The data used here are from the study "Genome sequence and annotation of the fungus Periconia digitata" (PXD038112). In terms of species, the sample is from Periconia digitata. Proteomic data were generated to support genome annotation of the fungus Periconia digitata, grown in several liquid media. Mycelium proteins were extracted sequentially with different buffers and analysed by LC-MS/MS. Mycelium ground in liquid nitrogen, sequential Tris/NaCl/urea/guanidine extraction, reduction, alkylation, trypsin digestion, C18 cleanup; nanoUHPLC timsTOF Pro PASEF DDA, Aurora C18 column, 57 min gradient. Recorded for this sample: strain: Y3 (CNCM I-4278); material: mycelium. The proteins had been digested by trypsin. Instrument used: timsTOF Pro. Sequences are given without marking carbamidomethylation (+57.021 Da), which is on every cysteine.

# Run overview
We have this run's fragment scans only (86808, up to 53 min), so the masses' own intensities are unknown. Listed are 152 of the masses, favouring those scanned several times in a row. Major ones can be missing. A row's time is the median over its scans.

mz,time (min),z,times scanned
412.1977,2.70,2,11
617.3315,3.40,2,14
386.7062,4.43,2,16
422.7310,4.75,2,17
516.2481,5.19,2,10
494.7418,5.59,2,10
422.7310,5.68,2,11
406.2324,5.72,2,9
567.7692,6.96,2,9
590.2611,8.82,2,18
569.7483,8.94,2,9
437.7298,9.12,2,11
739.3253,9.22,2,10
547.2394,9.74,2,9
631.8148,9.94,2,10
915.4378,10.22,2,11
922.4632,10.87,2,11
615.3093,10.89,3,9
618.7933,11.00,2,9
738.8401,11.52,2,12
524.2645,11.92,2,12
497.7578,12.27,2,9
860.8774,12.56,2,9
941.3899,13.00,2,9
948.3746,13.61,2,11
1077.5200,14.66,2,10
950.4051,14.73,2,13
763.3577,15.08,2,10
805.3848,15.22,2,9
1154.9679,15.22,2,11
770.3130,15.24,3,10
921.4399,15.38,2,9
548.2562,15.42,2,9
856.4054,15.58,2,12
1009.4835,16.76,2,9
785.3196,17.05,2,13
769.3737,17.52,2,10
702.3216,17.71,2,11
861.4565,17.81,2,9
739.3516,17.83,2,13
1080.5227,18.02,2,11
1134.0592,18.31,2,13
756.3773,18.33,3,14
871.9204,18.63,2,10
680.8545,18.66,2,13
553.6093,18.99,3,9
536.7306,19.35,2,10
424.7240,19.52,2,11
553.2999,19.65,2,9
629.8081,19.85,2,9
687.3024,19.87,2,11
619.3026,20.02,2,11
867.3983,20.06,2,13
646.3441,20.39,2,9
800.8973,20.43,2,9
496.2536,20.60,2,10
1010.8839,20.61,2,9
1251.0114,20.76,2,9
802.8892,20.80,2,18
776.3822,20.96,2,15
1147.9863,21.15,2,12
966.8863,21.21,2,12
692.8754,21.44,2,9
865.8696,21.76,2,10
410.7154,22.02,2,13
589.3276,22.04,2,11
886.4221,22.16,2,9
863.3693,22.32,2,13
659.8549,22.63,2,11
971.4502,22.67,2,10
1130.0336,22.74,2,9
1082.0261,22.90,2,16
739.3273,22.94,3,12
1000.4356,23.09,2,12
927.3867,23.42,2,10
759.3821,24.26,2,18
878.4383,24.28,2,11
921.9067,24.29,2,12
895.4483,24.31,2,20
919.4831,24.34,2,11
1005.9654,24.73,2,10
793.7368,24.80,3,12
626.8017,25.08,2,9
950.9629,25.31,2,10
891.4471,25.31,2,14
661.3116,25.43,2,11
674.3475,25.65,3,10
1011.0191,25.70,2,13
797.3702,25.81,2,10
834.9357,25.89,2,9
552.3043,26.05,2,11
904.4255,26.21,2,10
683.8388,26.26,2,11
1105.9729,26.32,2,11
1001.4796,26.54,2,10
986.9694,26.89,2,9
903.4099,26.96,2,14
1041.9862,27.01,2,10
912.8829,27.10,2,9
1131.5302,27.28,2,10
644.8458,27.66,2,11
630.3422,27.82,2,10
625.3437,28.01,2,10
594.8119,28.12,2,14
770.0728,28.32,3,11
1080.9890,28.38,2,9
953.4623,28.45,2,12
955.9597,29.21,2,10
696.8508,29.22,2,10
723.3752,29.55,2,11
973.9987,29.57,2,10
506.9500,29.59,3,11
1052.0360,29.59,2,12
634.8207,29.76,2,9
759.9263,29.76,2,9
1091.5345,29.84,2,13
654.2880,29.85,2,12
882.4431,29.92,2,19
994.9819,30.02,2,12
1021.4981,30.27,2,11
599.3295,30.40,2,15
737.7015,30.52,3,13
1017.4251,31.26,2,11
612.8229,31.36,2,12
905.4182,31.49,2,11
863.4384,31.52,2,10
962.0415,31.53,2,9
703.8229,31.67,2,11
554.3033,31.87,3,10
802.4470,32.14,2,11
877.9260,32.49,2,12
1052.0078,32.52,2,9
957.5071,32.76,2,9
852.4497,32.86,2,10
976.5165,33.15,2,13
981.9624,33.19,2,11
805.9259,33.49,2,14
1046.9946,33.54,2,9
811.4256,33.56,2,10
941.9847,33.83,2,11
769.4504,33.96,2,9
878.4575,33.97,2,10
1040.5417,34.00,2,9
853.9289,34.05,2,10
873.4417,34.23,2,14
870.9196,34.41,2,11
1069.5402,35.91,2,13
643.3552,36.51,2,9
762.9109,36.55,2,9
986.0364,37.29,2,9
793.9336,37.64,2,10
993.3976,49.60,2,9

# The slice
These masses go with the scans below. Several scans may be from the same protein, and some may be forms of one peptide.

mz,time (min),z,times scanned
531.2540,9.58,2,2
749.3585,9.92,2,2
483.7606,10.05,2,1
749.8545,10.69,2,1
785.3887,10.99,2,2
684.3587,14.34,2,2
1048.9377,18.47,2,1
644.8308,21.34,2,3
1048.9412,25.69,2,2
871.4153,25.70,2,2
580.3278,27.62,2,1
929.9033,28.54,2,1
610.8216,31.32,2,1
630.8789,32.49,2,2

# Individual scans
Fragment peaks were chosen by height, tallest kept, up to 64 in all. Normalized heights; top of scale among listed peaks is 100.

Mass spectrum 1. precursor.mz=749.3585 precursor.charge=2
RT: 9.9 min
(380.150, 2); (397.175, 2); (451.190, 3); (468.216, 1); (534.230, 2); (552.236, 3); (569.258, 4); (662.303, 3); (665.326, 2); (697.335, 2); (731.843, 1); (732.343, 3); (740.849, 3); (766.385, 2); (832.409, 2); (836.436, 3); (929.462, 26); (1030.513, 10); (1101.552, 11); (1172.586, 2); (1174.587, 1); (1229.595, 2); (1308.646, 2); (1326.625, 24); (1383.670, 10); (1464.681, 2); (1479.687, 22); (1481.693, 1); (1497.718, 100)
First choice: NGPGAATPVANGEQSK
How sure: 0.99
Source protein: HTH La-type RNA-binding domain-containing protein (PDIGIT_LOCUS914, A0A9W4U2B0)
Interpreted peaks:
- 662.303: y6
- 832.409: y8
- 929.462: y9
- 1030.513: y10
- 1101.552: y11
- 1172.586: y12
- 1229.595: y13
- 1383.670: y15
- 397.175: b5
- 468.216: b6
- 569.258: b7
- 836.436: b10
- 1308.646: y14-H2O
- 380.150: b5-NH3
- 451.190: b6-NH3
- 552.236: b7-NH3
- 740.849: p-NH3^2+
- 1497.718: p

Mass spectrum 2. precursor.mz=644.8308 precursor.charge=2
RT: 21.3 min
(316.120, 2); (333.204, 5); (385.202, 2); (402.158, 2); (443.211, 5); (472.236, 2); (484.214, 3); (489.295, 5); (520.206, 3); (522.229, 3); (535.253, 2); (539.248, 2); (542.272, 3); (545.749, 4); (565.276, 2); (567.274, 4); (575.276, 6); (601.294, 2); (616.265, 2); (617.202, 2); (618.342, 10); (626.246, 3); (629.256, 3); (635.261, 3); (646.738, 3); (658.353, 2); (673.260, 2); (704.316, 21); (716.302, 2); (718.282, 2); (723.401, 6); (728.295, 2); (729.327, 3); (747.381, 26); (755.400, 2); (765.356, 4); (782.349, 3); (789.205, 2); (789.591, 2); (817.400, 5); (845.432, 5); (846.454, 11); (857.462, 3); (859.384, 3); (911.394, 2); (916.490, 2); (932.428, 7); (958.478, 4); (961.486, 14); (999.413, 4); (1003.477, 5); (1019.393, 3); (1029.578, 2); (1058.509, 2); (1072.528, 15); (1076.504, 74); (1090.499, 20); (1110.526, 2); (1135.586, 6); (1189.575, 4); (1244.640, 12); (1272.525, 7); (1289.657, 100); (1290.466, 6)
First choice: VIDDVEEGVSVK
How sure: 0.99
Source protein: DlpA domain-containing protein (PDIGIT_LOCUS3554, A0A9W4U992)
Interpreted peaks:
- 489.295: y5
- 618.342: y6
- 747.381: y7
- 846.454: y8
- 961.486: y9
- 1076.504: y10
- 1189.575: y11
- 443.211: b4
- 542.272: b5
- 472.236: y9-H2O^2+
- 1058.509: y10-H2O
- 782.349: b7-H2O

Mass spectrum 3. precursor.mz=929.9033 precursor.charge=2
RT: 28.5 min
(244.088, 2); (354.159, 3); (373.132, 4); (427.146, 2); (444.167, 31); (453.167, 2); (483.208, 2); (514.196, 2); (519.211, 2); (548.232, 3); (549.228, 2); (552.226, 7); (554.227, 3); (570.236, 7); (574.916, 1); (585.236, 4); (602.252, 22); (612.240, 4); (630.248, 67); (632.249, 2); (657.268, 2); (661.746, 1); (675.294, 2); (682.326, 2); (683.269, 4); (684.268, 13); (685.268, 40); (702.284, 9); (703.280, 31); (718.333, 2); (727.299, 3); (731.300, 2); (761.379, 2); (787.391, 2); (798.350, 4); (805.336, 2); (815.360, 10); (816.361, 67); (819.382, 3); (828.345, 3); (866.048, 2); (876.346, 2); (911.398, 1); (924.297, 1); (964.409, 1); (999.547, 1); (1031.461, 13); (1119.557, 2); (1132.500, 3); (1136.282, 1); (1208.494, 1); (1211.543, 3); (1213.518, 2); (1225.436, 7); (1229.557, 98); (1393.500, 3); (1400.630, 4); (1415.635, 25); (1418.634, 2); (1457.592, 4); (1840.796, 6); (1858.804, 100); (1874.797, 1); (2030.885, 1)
First choice: DQEAWPTPDTAVDEER
How sure: 0.99
Source protein: HTH La-type RNA-binding domain-containing protein (PDIGIT_LOCUS914, A0A9W4U2B0)
Interpreted peaks:
- 548.232: y4
- 718.333: y6
- 819.382: y7
- 1031.461: y9
- 1132.500: y10
- 1229.557: y11
- 1415.635: y12
- 244.088: b2
- 373.132: b3
- 444.167: b4
- 630.248: b5
- 727.299: b6
- 828.345: b7
- 1211.543: y11-H2O
- 427.146: b4-NH3
- 612.240: b5-H2O
- 602.252: a5
- 1858.804: p

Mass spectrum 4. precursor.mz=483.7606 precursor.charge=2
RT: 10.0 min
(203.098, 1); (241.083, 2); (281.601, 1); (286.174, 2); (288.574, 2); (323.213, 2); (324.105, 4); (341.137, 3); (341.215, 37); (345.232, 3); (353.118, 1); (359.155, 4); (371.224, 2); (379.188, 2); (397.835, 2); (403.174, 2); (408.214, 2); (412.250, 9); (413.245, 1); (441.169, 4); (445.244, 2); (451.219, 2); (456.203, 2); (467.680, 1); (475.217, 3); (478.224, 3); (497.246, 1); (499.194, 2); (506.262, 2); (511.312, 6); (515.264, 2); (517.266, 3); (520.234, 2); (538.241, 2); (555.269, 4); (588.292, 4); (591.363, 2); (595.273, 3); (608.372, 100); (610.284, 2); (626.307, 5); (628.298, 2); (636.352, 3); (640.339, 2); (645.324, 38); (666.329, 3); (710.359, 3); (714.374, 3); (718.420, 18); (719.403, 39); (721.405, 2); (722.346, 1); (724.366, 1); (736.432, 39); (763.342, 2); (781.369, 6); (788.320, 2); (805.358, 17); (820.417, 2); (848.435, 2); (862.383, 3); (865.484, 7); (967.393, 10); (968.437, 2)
First choice: TEQPVAPPK
How sure: 0.99
Source protein: HTH La-type RNA-binding domain-containing protein (PDIGIT_LOCUS914, A0A9W4U2B0)
Interpreted peaks:
- 341.215: y3
- 412.250: y4
- 511.312: y5
- 608.372: y6
- 736.432: y7
- 865.484: y8
- 359.155: b3
- 456.203: b4
- 555.269: b5
- 626.307: b6
- 820.417: b8
- 719.403: y7-NH3
- 848.435: y8-NH3
- 341.137: b3-H2O
- 538.241: b5-NH3
- 203.098: a2

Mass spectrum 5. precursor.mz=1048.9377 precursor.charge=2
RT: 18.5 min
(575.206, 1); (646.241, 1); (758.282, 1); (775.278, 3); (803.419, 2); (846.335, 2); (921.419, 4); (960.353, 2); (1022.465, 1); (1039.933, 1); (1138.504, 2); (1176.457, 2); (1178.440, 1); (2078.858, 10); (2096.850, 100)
First choice: SWADDAEANDTPSETASSSR
How sure: 0.90
Source protein: HTH La-type RNA-binding domain-containing protein (PDIGIT_LOCUS914, A0A9W4U2B0)
Interpreted peaks:
- 921.419: y9
- 1022.465: y10
- 575.206: b5
- 646.241: b6
- 775.278: b7
- 846.335: b8
- 960.353: b9
- 1176.457: b11
- 1039.933: p-H2O^2+
- 2096.850: p

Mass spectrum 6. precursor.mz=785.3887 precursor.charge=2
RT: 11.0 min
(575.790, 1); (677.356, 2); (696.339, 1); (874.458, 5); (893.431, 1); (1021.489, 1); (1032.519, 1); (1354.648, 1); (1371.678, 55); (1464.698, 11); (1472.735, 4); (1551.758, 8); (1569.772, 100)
First choice: PTPGANGTPQASVSSAK
How sure: 0.90
Source protein: HTH La-type RNA-binding domain-containing protein (PDIGIT_LOCUS914, A0A9W4U2B0)
Interpreted peaks:
- 874.458: y9
- 1032.519: y11
- 1371.678: y15
- 1472.735: y16
- 696.339: b8
- 1354.648: y15-NH3
- 1569.772: p

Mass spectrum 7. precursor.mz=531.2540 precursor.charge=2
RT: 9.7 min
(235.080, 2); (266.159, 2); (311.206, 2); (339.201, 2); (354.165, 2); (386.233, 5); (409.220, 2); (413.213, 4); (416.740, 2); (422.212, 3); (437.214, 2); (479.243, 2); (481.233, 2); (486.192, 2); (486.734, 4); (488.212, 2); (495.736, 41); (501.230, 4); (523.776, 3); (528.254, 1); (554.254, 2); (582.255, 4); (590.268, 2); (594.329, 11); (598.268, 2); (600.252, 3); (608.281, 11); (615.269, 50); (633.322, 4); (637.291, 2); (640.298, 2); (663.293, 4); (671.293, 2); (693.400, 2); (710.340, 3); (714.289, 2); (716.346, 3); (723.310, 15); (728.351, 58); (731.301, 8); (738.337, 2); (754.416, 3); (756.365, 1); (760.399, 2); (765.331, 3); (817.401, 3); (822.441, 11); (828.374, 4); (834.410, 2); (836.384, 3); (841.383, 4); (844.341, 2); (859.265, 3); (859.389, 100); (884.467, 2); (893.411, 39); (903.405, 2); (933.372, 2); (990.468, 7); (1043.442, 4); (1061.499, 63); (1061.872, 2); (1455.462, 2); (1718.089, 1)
First choice: APGLDGETSSK
How sure: 0.99
Source protein: HTH La-type RNA-binding domain-containing protein (PDIGIT_LOCUS914, A0A9W4U2B0)
Interpreted peaks:
- 608.281: y6
- 723.310: y7
- 836.384: y8
- 893.411: y9
- 990.468: y10
- 495.736: y10^2+
- 339.201: b4
- 640.298: b7
- 828.374: b9
- 590.268: y6-H2O
- 486.734: y10-H2O^2+
- 311.206: a4
- 1061.499: p

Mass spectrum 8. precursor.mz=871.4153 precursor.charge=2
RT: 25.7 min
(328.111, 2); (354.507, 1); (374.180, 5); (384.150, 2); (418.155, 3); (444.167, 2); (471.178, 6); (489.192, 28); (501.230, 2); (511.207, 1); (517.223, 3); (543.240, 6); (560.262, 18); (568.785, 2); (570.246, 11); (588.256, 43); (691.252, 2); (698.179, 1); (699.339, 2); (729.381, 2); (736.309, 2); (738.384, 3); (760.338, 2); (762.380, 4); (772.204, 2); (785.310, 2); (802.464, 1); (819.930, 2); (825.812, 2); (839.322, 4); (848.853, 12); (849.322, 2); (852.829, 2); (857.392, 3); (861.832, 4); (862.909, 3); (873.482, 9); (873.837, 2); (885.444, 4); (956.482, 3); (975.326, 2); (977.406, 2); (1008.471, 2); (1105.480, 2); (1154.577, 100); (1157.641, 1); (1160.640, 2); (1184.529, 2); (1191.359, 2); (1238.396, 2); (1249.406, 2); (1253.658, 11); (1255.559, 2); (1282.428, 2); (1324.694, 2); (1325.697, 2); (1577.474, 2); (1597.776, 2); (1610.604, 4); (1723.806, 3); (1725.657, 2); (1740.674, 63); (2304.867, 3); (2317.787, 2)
First choice: SGSDAAVPATFSYAQAAK
How sure: 0.90
Source protein: HTH La-type RNA-binding domain-containing protein (PDIGIT_LOCUS914, A0A9W4U2B0)
Interpreted peaks:
- 738.384: y7
- 885.444: y8
- 1154.577: y11
- 1253.658: y12
- 1324.694: y13
- 1597.776: y16
- 418.155: b5
- 489.192: b6
- 588.256: b7
- 857.392: b10
- 568.785: y11-H2O^2+
- 471.178: b6-H2O
- 570.246: b7-H2O
- 560.262: a7
- 862.909: p-NH3^2+
- 1325.697: y13 iso1

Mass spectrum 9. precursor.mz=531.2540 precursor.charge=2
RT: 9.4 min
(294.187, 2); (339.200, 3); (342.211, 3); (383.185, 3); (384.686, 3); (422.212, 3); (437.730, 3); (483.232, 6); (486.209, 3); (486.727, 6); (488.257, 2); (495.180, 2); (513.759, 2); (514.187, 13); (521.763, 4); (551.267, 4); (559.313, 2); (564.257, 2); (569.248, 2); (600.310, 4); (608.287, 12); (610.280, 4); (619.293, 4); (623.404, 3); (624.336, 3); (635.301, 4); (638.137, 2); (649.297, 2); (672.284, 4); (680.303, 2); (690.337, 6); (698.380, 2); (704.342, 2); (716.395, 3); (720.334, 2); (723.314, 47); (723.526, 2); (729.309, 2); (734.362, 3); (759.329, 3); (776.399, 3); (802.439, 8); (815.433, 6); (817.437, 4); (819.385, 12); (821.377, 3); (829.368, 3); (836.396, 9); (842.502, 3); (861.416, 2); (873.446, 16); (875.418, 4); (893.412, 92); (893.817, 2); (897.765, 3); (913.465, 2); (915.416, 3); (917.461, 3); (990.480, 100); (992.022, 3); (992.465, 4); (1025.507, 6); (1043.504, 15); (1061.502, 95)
The same precursor as scan 7 and at about the same time. Recurring here: scan 7's b4, y6, y7, y8, y9 and y10.
First choice: APGLDGETSSK
How sure: 0.99
Source protein: HTH La-type RNA-binding domain-containing protein (PDIGIT_LOCUS914, A0A9W4U2B0)
Interpreted peaks:
- 551.267: y5
- 608.287: y6
- 723.314: y7
- 836.396: y8
- 893.412: y9
- 990.480: y10
- 339.200: b4
- 915.416: b10
- 819.385: y8-NH3
- 875.418: y9-H2O
- 486.727: y10-H2O^2+
- 1061.502: p

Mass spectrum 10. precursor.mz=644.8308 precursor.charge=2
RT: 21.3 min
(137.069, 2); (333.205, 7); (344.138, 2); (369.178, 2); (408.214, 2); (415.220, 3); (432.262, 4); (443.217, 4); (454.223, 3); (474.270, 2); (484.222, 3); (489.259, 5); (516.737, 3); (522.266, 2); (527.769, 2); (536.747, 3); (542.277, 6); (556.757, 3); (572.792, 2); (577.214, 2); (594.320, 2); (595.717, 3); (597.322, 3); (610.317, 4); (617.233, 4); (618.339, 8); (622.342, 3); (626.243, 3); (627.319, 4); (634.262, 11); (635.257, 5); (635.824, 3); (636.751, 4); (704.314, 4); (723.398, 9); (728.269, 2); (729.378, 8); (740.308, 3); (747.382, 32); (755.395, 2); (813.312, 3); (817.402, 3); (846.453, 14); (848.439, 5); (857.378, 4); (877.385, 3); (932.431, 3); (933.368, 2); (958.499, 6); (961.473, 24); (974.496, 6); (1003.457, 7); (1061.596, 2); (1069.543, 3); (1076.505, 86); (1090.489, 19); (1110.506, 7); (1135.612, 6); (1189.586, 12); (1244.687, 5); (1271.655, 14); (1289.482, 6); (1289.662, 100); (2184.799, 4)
Same precursor as scan 2 and at about the same time. Shared peaks include scan 2's b4, b5, y6, y7, y8, y9, y10 and y11.
First choice: VIDDVEEGVSVK
How sure: 0.99
Source protein: DlpA domain-containing protein (PDIGIT_LOCUS3554, A0A9W4U992)
Interpreted peaks:
- 333.205: y3
- 618.339: y6
- 747.382: y7
- 846.453: y8
- 961.473: y9
- 1076.505: y10
- 1189.586: y11
- 443.217: b4
- 542.277: b5
- 857.378: b8
- 729.378: y7-H2O
- 415.220: y8-NH3^2+
- 635.824: p-H2O^2+

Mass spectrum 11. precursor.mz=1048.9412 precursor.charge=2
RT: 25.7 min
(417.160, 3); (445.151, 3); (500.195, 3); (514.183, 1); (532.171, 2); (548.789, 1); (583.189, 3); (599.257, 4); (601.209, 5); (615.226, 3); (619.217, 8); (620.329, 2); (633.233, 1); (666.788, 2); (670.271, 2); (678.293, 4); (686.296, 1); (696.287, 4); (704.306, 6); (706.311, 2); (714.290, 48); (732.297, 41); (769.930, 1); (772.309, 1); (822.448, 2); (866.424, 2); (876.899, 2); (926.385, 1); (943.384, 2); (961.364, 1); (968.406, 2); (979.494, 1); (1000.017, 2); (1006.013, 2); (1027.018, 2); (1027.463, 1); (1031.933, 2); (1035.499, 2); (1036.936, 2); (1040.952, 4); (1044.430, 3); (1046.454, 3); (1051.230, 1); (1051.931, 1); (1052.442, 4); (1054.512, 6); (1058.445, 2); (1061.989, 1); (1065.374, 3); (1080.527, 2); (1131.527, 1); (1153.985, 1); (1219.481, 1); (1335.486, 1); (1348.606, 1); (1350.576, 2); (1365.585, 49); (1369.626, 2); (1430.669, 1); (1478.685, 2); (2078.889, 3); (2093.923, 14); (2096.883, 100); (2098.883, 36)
First choice: DDDVSSIPNTSSDSTWENK
How sure: 0.90
Source protein: HTH La-type RNA-binding domain-containing protein (PDIGIT_LOCUS914, A0A9W4U2B0)
Interpreted peaks:
- 1365.585: y12
- 1478.685: y13
- 445.151: b4
- 619.217: b6
- 732.297: b7
- 943.384: b9
- 1044.430: b10
- 514.183: b5-H2O
- 601.209: b6-H2O
- 714.290: b7-H2O
- 926.385: b9-NH3
- 417.160: a4
- 704.306: a7

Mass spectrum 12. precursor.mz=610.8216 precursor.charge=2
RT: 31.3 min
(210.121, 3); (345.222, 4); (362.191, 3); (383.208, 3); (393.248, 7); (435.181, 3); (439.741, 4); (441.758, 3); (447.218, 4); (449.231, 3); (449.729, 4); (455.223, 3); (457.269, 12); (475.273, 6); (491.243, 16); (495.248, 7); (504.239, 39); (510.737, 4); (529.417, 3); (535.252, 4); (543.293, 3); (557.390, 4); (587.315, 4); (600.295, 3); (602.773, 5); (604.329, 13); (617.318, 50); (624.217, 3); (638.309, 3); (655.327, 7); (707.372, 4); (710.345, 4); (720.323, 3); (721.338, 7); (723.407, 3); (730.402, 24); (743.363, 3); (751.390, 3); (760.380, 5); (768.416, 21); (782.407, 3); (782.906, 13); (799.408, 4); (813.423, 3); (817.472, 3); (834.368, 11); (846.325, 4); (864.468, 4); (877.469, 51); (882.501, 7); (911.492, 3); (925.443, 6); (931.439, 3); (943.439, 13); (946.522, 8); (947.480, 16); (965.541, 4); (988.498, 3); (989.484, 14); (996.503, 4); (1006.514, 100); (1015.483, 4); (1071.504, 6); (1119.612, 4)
First choice: TIEFLIGQDGK
How sure: 0.99
Source protein: HTH La-type RNA-binding domain-containing protein (PDIGIT_LOCUS914, A0A9W4U2B0)
Interpreted peaks:
- 447.218: y4
- 504.239: y5
- 617.318: y6
- 730.402: y7
- 877.469: y8
- 1006.514: y9
- 1119.612: y10
- 491.243: b4
- 604.329: b5
- 600.295: y6-NH3
- 988.498: y9-H2O
- 989.484: y9-NH3
- 495.248: y9-NH3^2+

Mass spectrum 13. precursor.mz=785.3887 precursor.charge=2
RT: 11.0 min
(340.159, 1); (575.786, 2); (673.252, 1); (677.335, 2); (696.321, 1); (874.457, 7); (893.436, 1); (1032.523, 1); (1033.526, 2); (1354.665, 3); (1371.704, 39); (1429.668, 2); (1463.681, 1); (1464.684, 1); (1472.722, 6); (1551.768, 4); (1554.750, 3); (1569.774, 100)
Same precursor as scan 6 and at about the same time. The peaks in common include that scan's y9, y11 and y16.
First choice: PTPGANGTPQASVSSAK
How sure: 0.85
Not ruled out: another sequence or form - 0.15
Source protein: HTH La-type RNA-binding domain-containing protein (PDIGIT_LOCUS914, A0A9W4U2B0)
Interpreted peaks:
- 874.457: y9
- 1032.523: y11
- 1472.722: y16
- 696.321: b8
- 677.335: y15-H2O^2+
- 1569.774: p
- 340.159: int. PGAN
- 1033.526: y11 iso1

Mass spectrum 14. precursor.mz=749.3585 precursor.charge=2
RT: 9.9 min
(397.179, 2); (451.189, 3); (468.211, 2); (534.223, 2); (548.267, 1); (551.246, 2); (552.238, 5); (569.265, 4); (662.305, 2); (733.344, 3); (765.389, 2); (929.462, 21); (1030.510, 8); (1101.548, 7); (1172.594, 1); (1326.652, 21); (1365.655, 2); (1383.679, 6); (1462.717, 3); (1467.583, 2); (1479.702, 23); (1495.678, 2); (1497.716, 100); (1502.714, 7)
Same precursor as scan 1 and at about the same time. Shared peaks include that scan's b6, b7, y6, y9, y10, y11, y12 and y15.
First choice: NGPGAATPVANGEQSK
How sure: 0.99
Source protein: HTH La-type RNA-binding domain-containing protein (PDIGIT_LOCUS914, A0A9W4U2B0)
Interpreted peaks:
- 548.267: y5
- 662.305: y6
- 733.344: y7
- 929.462: y9
- 1030.510: y10
- 1101.548: y11
- 1172.594: y12
- 1326.652: y14
- 1383.679: y15
- 397.179: b5
- 468.211: b6
- 569.265: b7
- 765.389: b9
- 1365.655: y15-H2O
- 451.189: b6-NH3
- 551.246: b7-H2O
- 552.238: b7-NH3
- 1497.716: p

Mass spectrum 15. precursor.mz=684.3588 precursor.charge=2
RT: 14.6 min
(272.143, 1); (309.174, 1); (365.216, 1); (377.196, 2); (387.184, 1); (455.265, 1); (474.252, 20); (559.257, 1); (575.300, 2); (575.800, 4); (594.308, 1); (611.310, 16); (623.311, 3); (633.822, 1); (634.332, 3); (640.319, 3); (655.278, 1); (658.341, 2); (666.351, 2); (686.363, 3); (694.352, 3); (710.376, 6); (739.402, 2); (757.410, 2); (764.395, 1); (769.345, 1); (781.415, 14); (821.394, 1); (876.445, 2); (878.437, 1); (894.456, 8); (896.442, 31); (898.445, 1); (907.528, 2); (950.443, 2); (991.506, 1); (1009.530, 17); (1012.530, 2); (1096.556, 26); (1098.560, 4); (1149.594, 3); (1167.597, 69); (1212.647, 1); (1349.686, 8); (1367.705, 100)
First choice: TVASLDAVHPTEK
How sure: 0.99
Source protein: HTH La-type RNA-binding domain-containing protein (PDIGIT_LOCUS914, A0A9W4U2B0)
Interpreted peaks:
- 377.196: y3
- 474.252: y4
- 611.310: y5
- 710.376: y6
- 781.415: y7
- 896.442: y8
- 1009.530: y9
- 1096.556: y10
- 1167.597: y11
- 633.822: y12^2+
- 658.341: b7
- 757.410: b8
- 894.456: b9
- 991.506: b10
- 764.395: y7-NH3
- 878.437: y8-H2O
- 1149.594: y11-H2O
- 575.300: y11-H2O^2+
- 575.800: y11-NH3^2+
- 640.319: b7-H2O
- 739.402: b8-H2O
- 876.445: b9-H2O
- 1367.705: p
- 387.184: int. ASLD

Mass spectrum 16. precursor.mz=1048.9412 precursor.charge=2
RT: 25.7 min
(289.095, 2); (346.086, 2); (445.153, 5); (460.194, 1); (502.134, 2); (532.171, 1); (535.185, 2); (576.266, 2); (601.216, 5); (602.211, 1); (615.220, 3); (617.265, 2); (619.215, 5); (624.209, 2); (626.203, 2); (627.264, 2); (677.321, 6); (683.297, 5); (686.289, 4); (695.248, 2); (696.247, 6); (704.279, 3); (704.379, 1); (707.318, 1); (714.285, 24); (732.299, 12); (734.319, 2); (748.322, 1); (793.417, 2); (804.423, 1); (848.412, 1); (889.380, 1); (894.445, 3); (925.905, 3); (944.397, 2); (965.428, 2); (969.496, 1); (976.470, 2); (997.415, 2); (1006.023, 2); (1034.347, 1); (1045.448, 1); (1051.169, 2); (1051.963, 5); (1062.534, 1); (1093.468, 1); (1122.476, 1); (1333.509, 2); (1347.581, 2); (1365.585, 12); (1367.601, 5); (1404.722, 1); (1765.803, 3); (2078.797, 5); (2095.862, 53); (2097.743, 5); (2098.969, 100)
The same precursor as scan 11 and at about the same time. Recurring here: that scan's b4, b6, b7 and y12.
First choice: DDDVSSIPNTSSDSTWENK
How sure: 0.90
Source protein: HTH La-type RNA-binding domain-containing protein (PDIGIT_LOCUS914, A0A9W4U2B0)
Interpreted peaks:
- 677.321: y5
- 1365.585: y12
- 683.297: y12^2+
- 346.086: b3
- 445.153: b4
- 619.215: b6
- 732.299: b7
- 1347.581: y12-H2O
- 714.285: b7-H2O

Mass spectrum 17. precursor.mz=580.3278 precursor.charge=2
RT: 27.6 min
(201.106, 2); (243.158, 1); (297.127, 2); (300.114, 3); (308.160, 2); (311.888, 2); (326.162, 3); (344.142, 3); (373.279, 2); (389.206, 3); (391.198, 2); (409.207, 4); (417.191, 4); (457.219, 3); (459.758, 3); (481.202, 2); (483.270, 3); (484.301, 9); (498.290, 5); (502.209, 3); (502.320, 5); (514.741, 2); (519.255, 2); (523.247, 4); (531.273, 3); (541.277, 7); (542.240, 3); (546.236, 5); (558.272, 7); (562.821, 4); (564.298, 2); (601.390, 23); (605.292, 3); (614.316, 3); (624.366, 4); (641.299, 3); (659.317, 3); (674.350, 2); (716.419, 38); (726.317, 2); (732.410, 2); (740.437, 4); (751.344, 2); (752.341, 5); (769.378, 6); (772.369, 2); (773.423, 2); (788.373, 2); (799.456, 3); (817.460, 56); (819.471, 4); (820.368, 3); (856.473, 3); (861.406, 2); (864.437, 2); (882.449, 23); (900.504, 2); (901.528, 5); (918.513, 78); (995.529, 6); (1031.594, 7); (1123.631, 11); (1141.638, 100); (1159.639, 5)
First choice: QLTTDVELIK
How sure: 0.99
Source protein: HTH La-type RNA-binding domain-containing protein (PDIGIT_LOCUS914, A0A9W4U2B0)
Interpreted peaks:
- 373.279: y3
- 502.320: y4
- 601.390: y5
- 716.419: y6
- 817.460: y7
- 918.513: y8
- 459.758: y8^2+
- 1031.594: y9
- 799.456: y7-H2O
- 900.504: y8-H2O
- 542.240: b5-NH3
- 769.378: b7-H2O
- 882.449: b8-H2O
- 995.529: b9-H2O
- 344.142: int. DVE

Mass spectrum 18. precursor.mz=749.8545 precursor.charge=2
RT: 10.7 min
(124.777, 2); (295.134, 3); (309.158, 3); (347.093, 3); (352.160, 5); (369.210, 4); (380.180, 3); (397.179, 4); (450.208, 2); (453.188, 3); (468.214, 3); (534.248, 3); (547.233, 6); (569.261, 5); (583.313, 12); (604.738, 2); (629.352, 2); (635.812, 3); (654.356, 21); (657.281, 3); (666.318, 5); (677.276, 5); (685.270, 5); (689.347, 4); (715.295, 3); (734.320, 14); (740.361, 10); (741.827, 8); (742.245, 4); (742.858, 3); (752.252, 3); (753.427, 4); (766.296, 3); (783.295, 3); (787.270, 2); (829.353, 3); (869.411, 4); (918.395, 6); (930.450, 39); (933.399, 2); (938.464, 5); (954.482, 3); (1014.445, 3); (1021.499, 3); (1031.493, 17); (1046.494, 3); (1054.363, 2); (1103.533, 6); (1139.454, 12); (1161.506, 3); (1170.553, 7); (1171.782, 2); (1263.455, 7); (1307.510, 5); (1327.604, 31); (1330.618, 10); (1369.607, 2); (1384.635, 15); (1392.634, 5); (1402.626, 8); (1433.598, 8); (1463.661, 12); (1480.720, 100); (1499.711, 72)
First choice: no reliable match

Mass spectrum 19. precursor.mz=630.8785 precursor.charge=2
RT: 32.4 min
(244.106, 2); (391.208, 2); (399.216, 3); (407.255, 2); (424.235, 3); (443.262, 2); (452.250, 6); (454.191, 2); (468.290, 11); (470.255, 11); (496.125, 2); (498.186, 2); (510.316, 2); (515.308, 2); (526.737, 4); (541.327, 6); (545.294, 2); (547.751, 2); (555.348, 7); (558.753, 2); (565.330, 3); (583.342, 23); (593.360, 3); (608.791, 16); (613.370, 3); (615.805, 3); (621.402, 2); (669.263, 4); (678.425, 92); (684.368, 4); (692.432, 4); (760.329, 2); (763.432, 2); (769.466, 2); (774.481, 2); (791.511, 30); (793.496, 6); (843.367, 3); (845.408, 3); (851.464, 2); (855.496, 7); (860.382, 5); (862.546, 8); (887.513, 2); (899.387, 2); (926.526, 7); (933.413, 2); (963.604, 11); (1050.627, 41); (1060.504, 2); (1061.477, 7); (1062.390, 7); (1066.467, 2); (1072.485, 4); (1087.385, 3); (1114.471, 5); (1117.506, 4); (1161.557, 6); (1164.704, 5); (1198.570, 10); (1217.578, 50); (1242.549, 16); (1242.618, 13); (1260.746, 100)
First choice: PISTALPLPPVR
How sure: 0.99
Source protein: HTH La-type RNA-binding domain-containing protein (PDIGIT_LOCUS914, A0A9W4U2B0)
Interpreted peaks:
- 468.290: y4
- 678.425: y6
- 791.511: y7
- 862.546: y8
- 963.604: y9
- 1050.627: y10
- 399.216: b4
- 470.255: b5
- 583.342: b6
- 774.481: y7-NH3
- 452.250: b5-H2O
- 565.330: b6-H2O
- 555.348: a6

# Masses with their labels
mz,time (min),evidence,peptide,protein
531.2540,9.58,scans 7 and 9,APGLDGETSSK,HTH La-type RNA-binding domain-containing protein (A0A9W4U2B0)
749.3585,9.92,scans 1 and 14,NGPGAATPVANGEQSK,HTH La-type RNA-binding domain-containing protein (A0A9W4U2B0)
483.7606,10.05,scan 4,TEQPVAPPK,HTH La-type RNA-binding domain-containing protein (A0A9W4U2B0)
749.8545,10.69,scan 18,unassigned,-
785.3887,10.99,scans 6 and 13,PTPGANGTPQASVSSAK,HTH La-type RNA-binding domain-containing protein (A0A9W4U2B0)
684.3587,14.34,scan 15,TVASLDAVHPTEK,HTH La-type RNA-binding domain-containing protein (A0A9W4U2B0)
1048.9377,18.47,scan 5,SWADDAEANDTPSETASSSR,HTH La-type RNA-binding domain-containing protein (A0A9W4U2B0)
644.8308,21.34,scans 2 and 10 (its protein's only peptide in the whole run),VIDDVEEGVSVK,DlpA domain-containing protein (A0A9W4U992) (rests on one peptide)
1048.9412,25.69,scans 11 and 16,DDDVSSIPNTSSDSTWENK,HTH La-type RNA-binding domain-containing protein (A0A9W4U2B0)
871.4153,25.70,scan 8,SGSDAAVPATFSYAQAAK,HTH La-type RNA-binding domain-containing protein (A0A9W4U2B0)
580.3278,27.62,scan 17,QLTTDVELIK,HTH La-type RNA-binding domain-containing protein (A0A9W4U2B0)
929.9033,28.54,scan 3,DQEAWPTPDTAVDEER,HTH La-type RNA-binding domain-containing protein (A0A9W4U2B0)
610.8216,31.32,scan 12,TIEFLIGQDGK,HTH La-type RNA-binding domain-containing protein (A0A9W4U2B0)
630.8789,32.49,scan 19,PISTALPLPPVR,HTH La-type RNA-binding domain-containing protein (A0A9W4U2B0)

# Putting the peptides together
- Scans 1, 3, 4, 5, 6, 7, 8, 9, 11, 12, 13, 14, 15, 16, 17 and 19: 12 peptides of HTH La-type RNA-binding domain-containing protein (PDIGIT_LOCUS914, A0A9W4U2B0). These scans cover residues 9-26, 63-82, 86-94, 124-142, 213-229, 233-245, 288-315, 394-409, 448-458, 722-731 and 739-749 of its 1081 residues.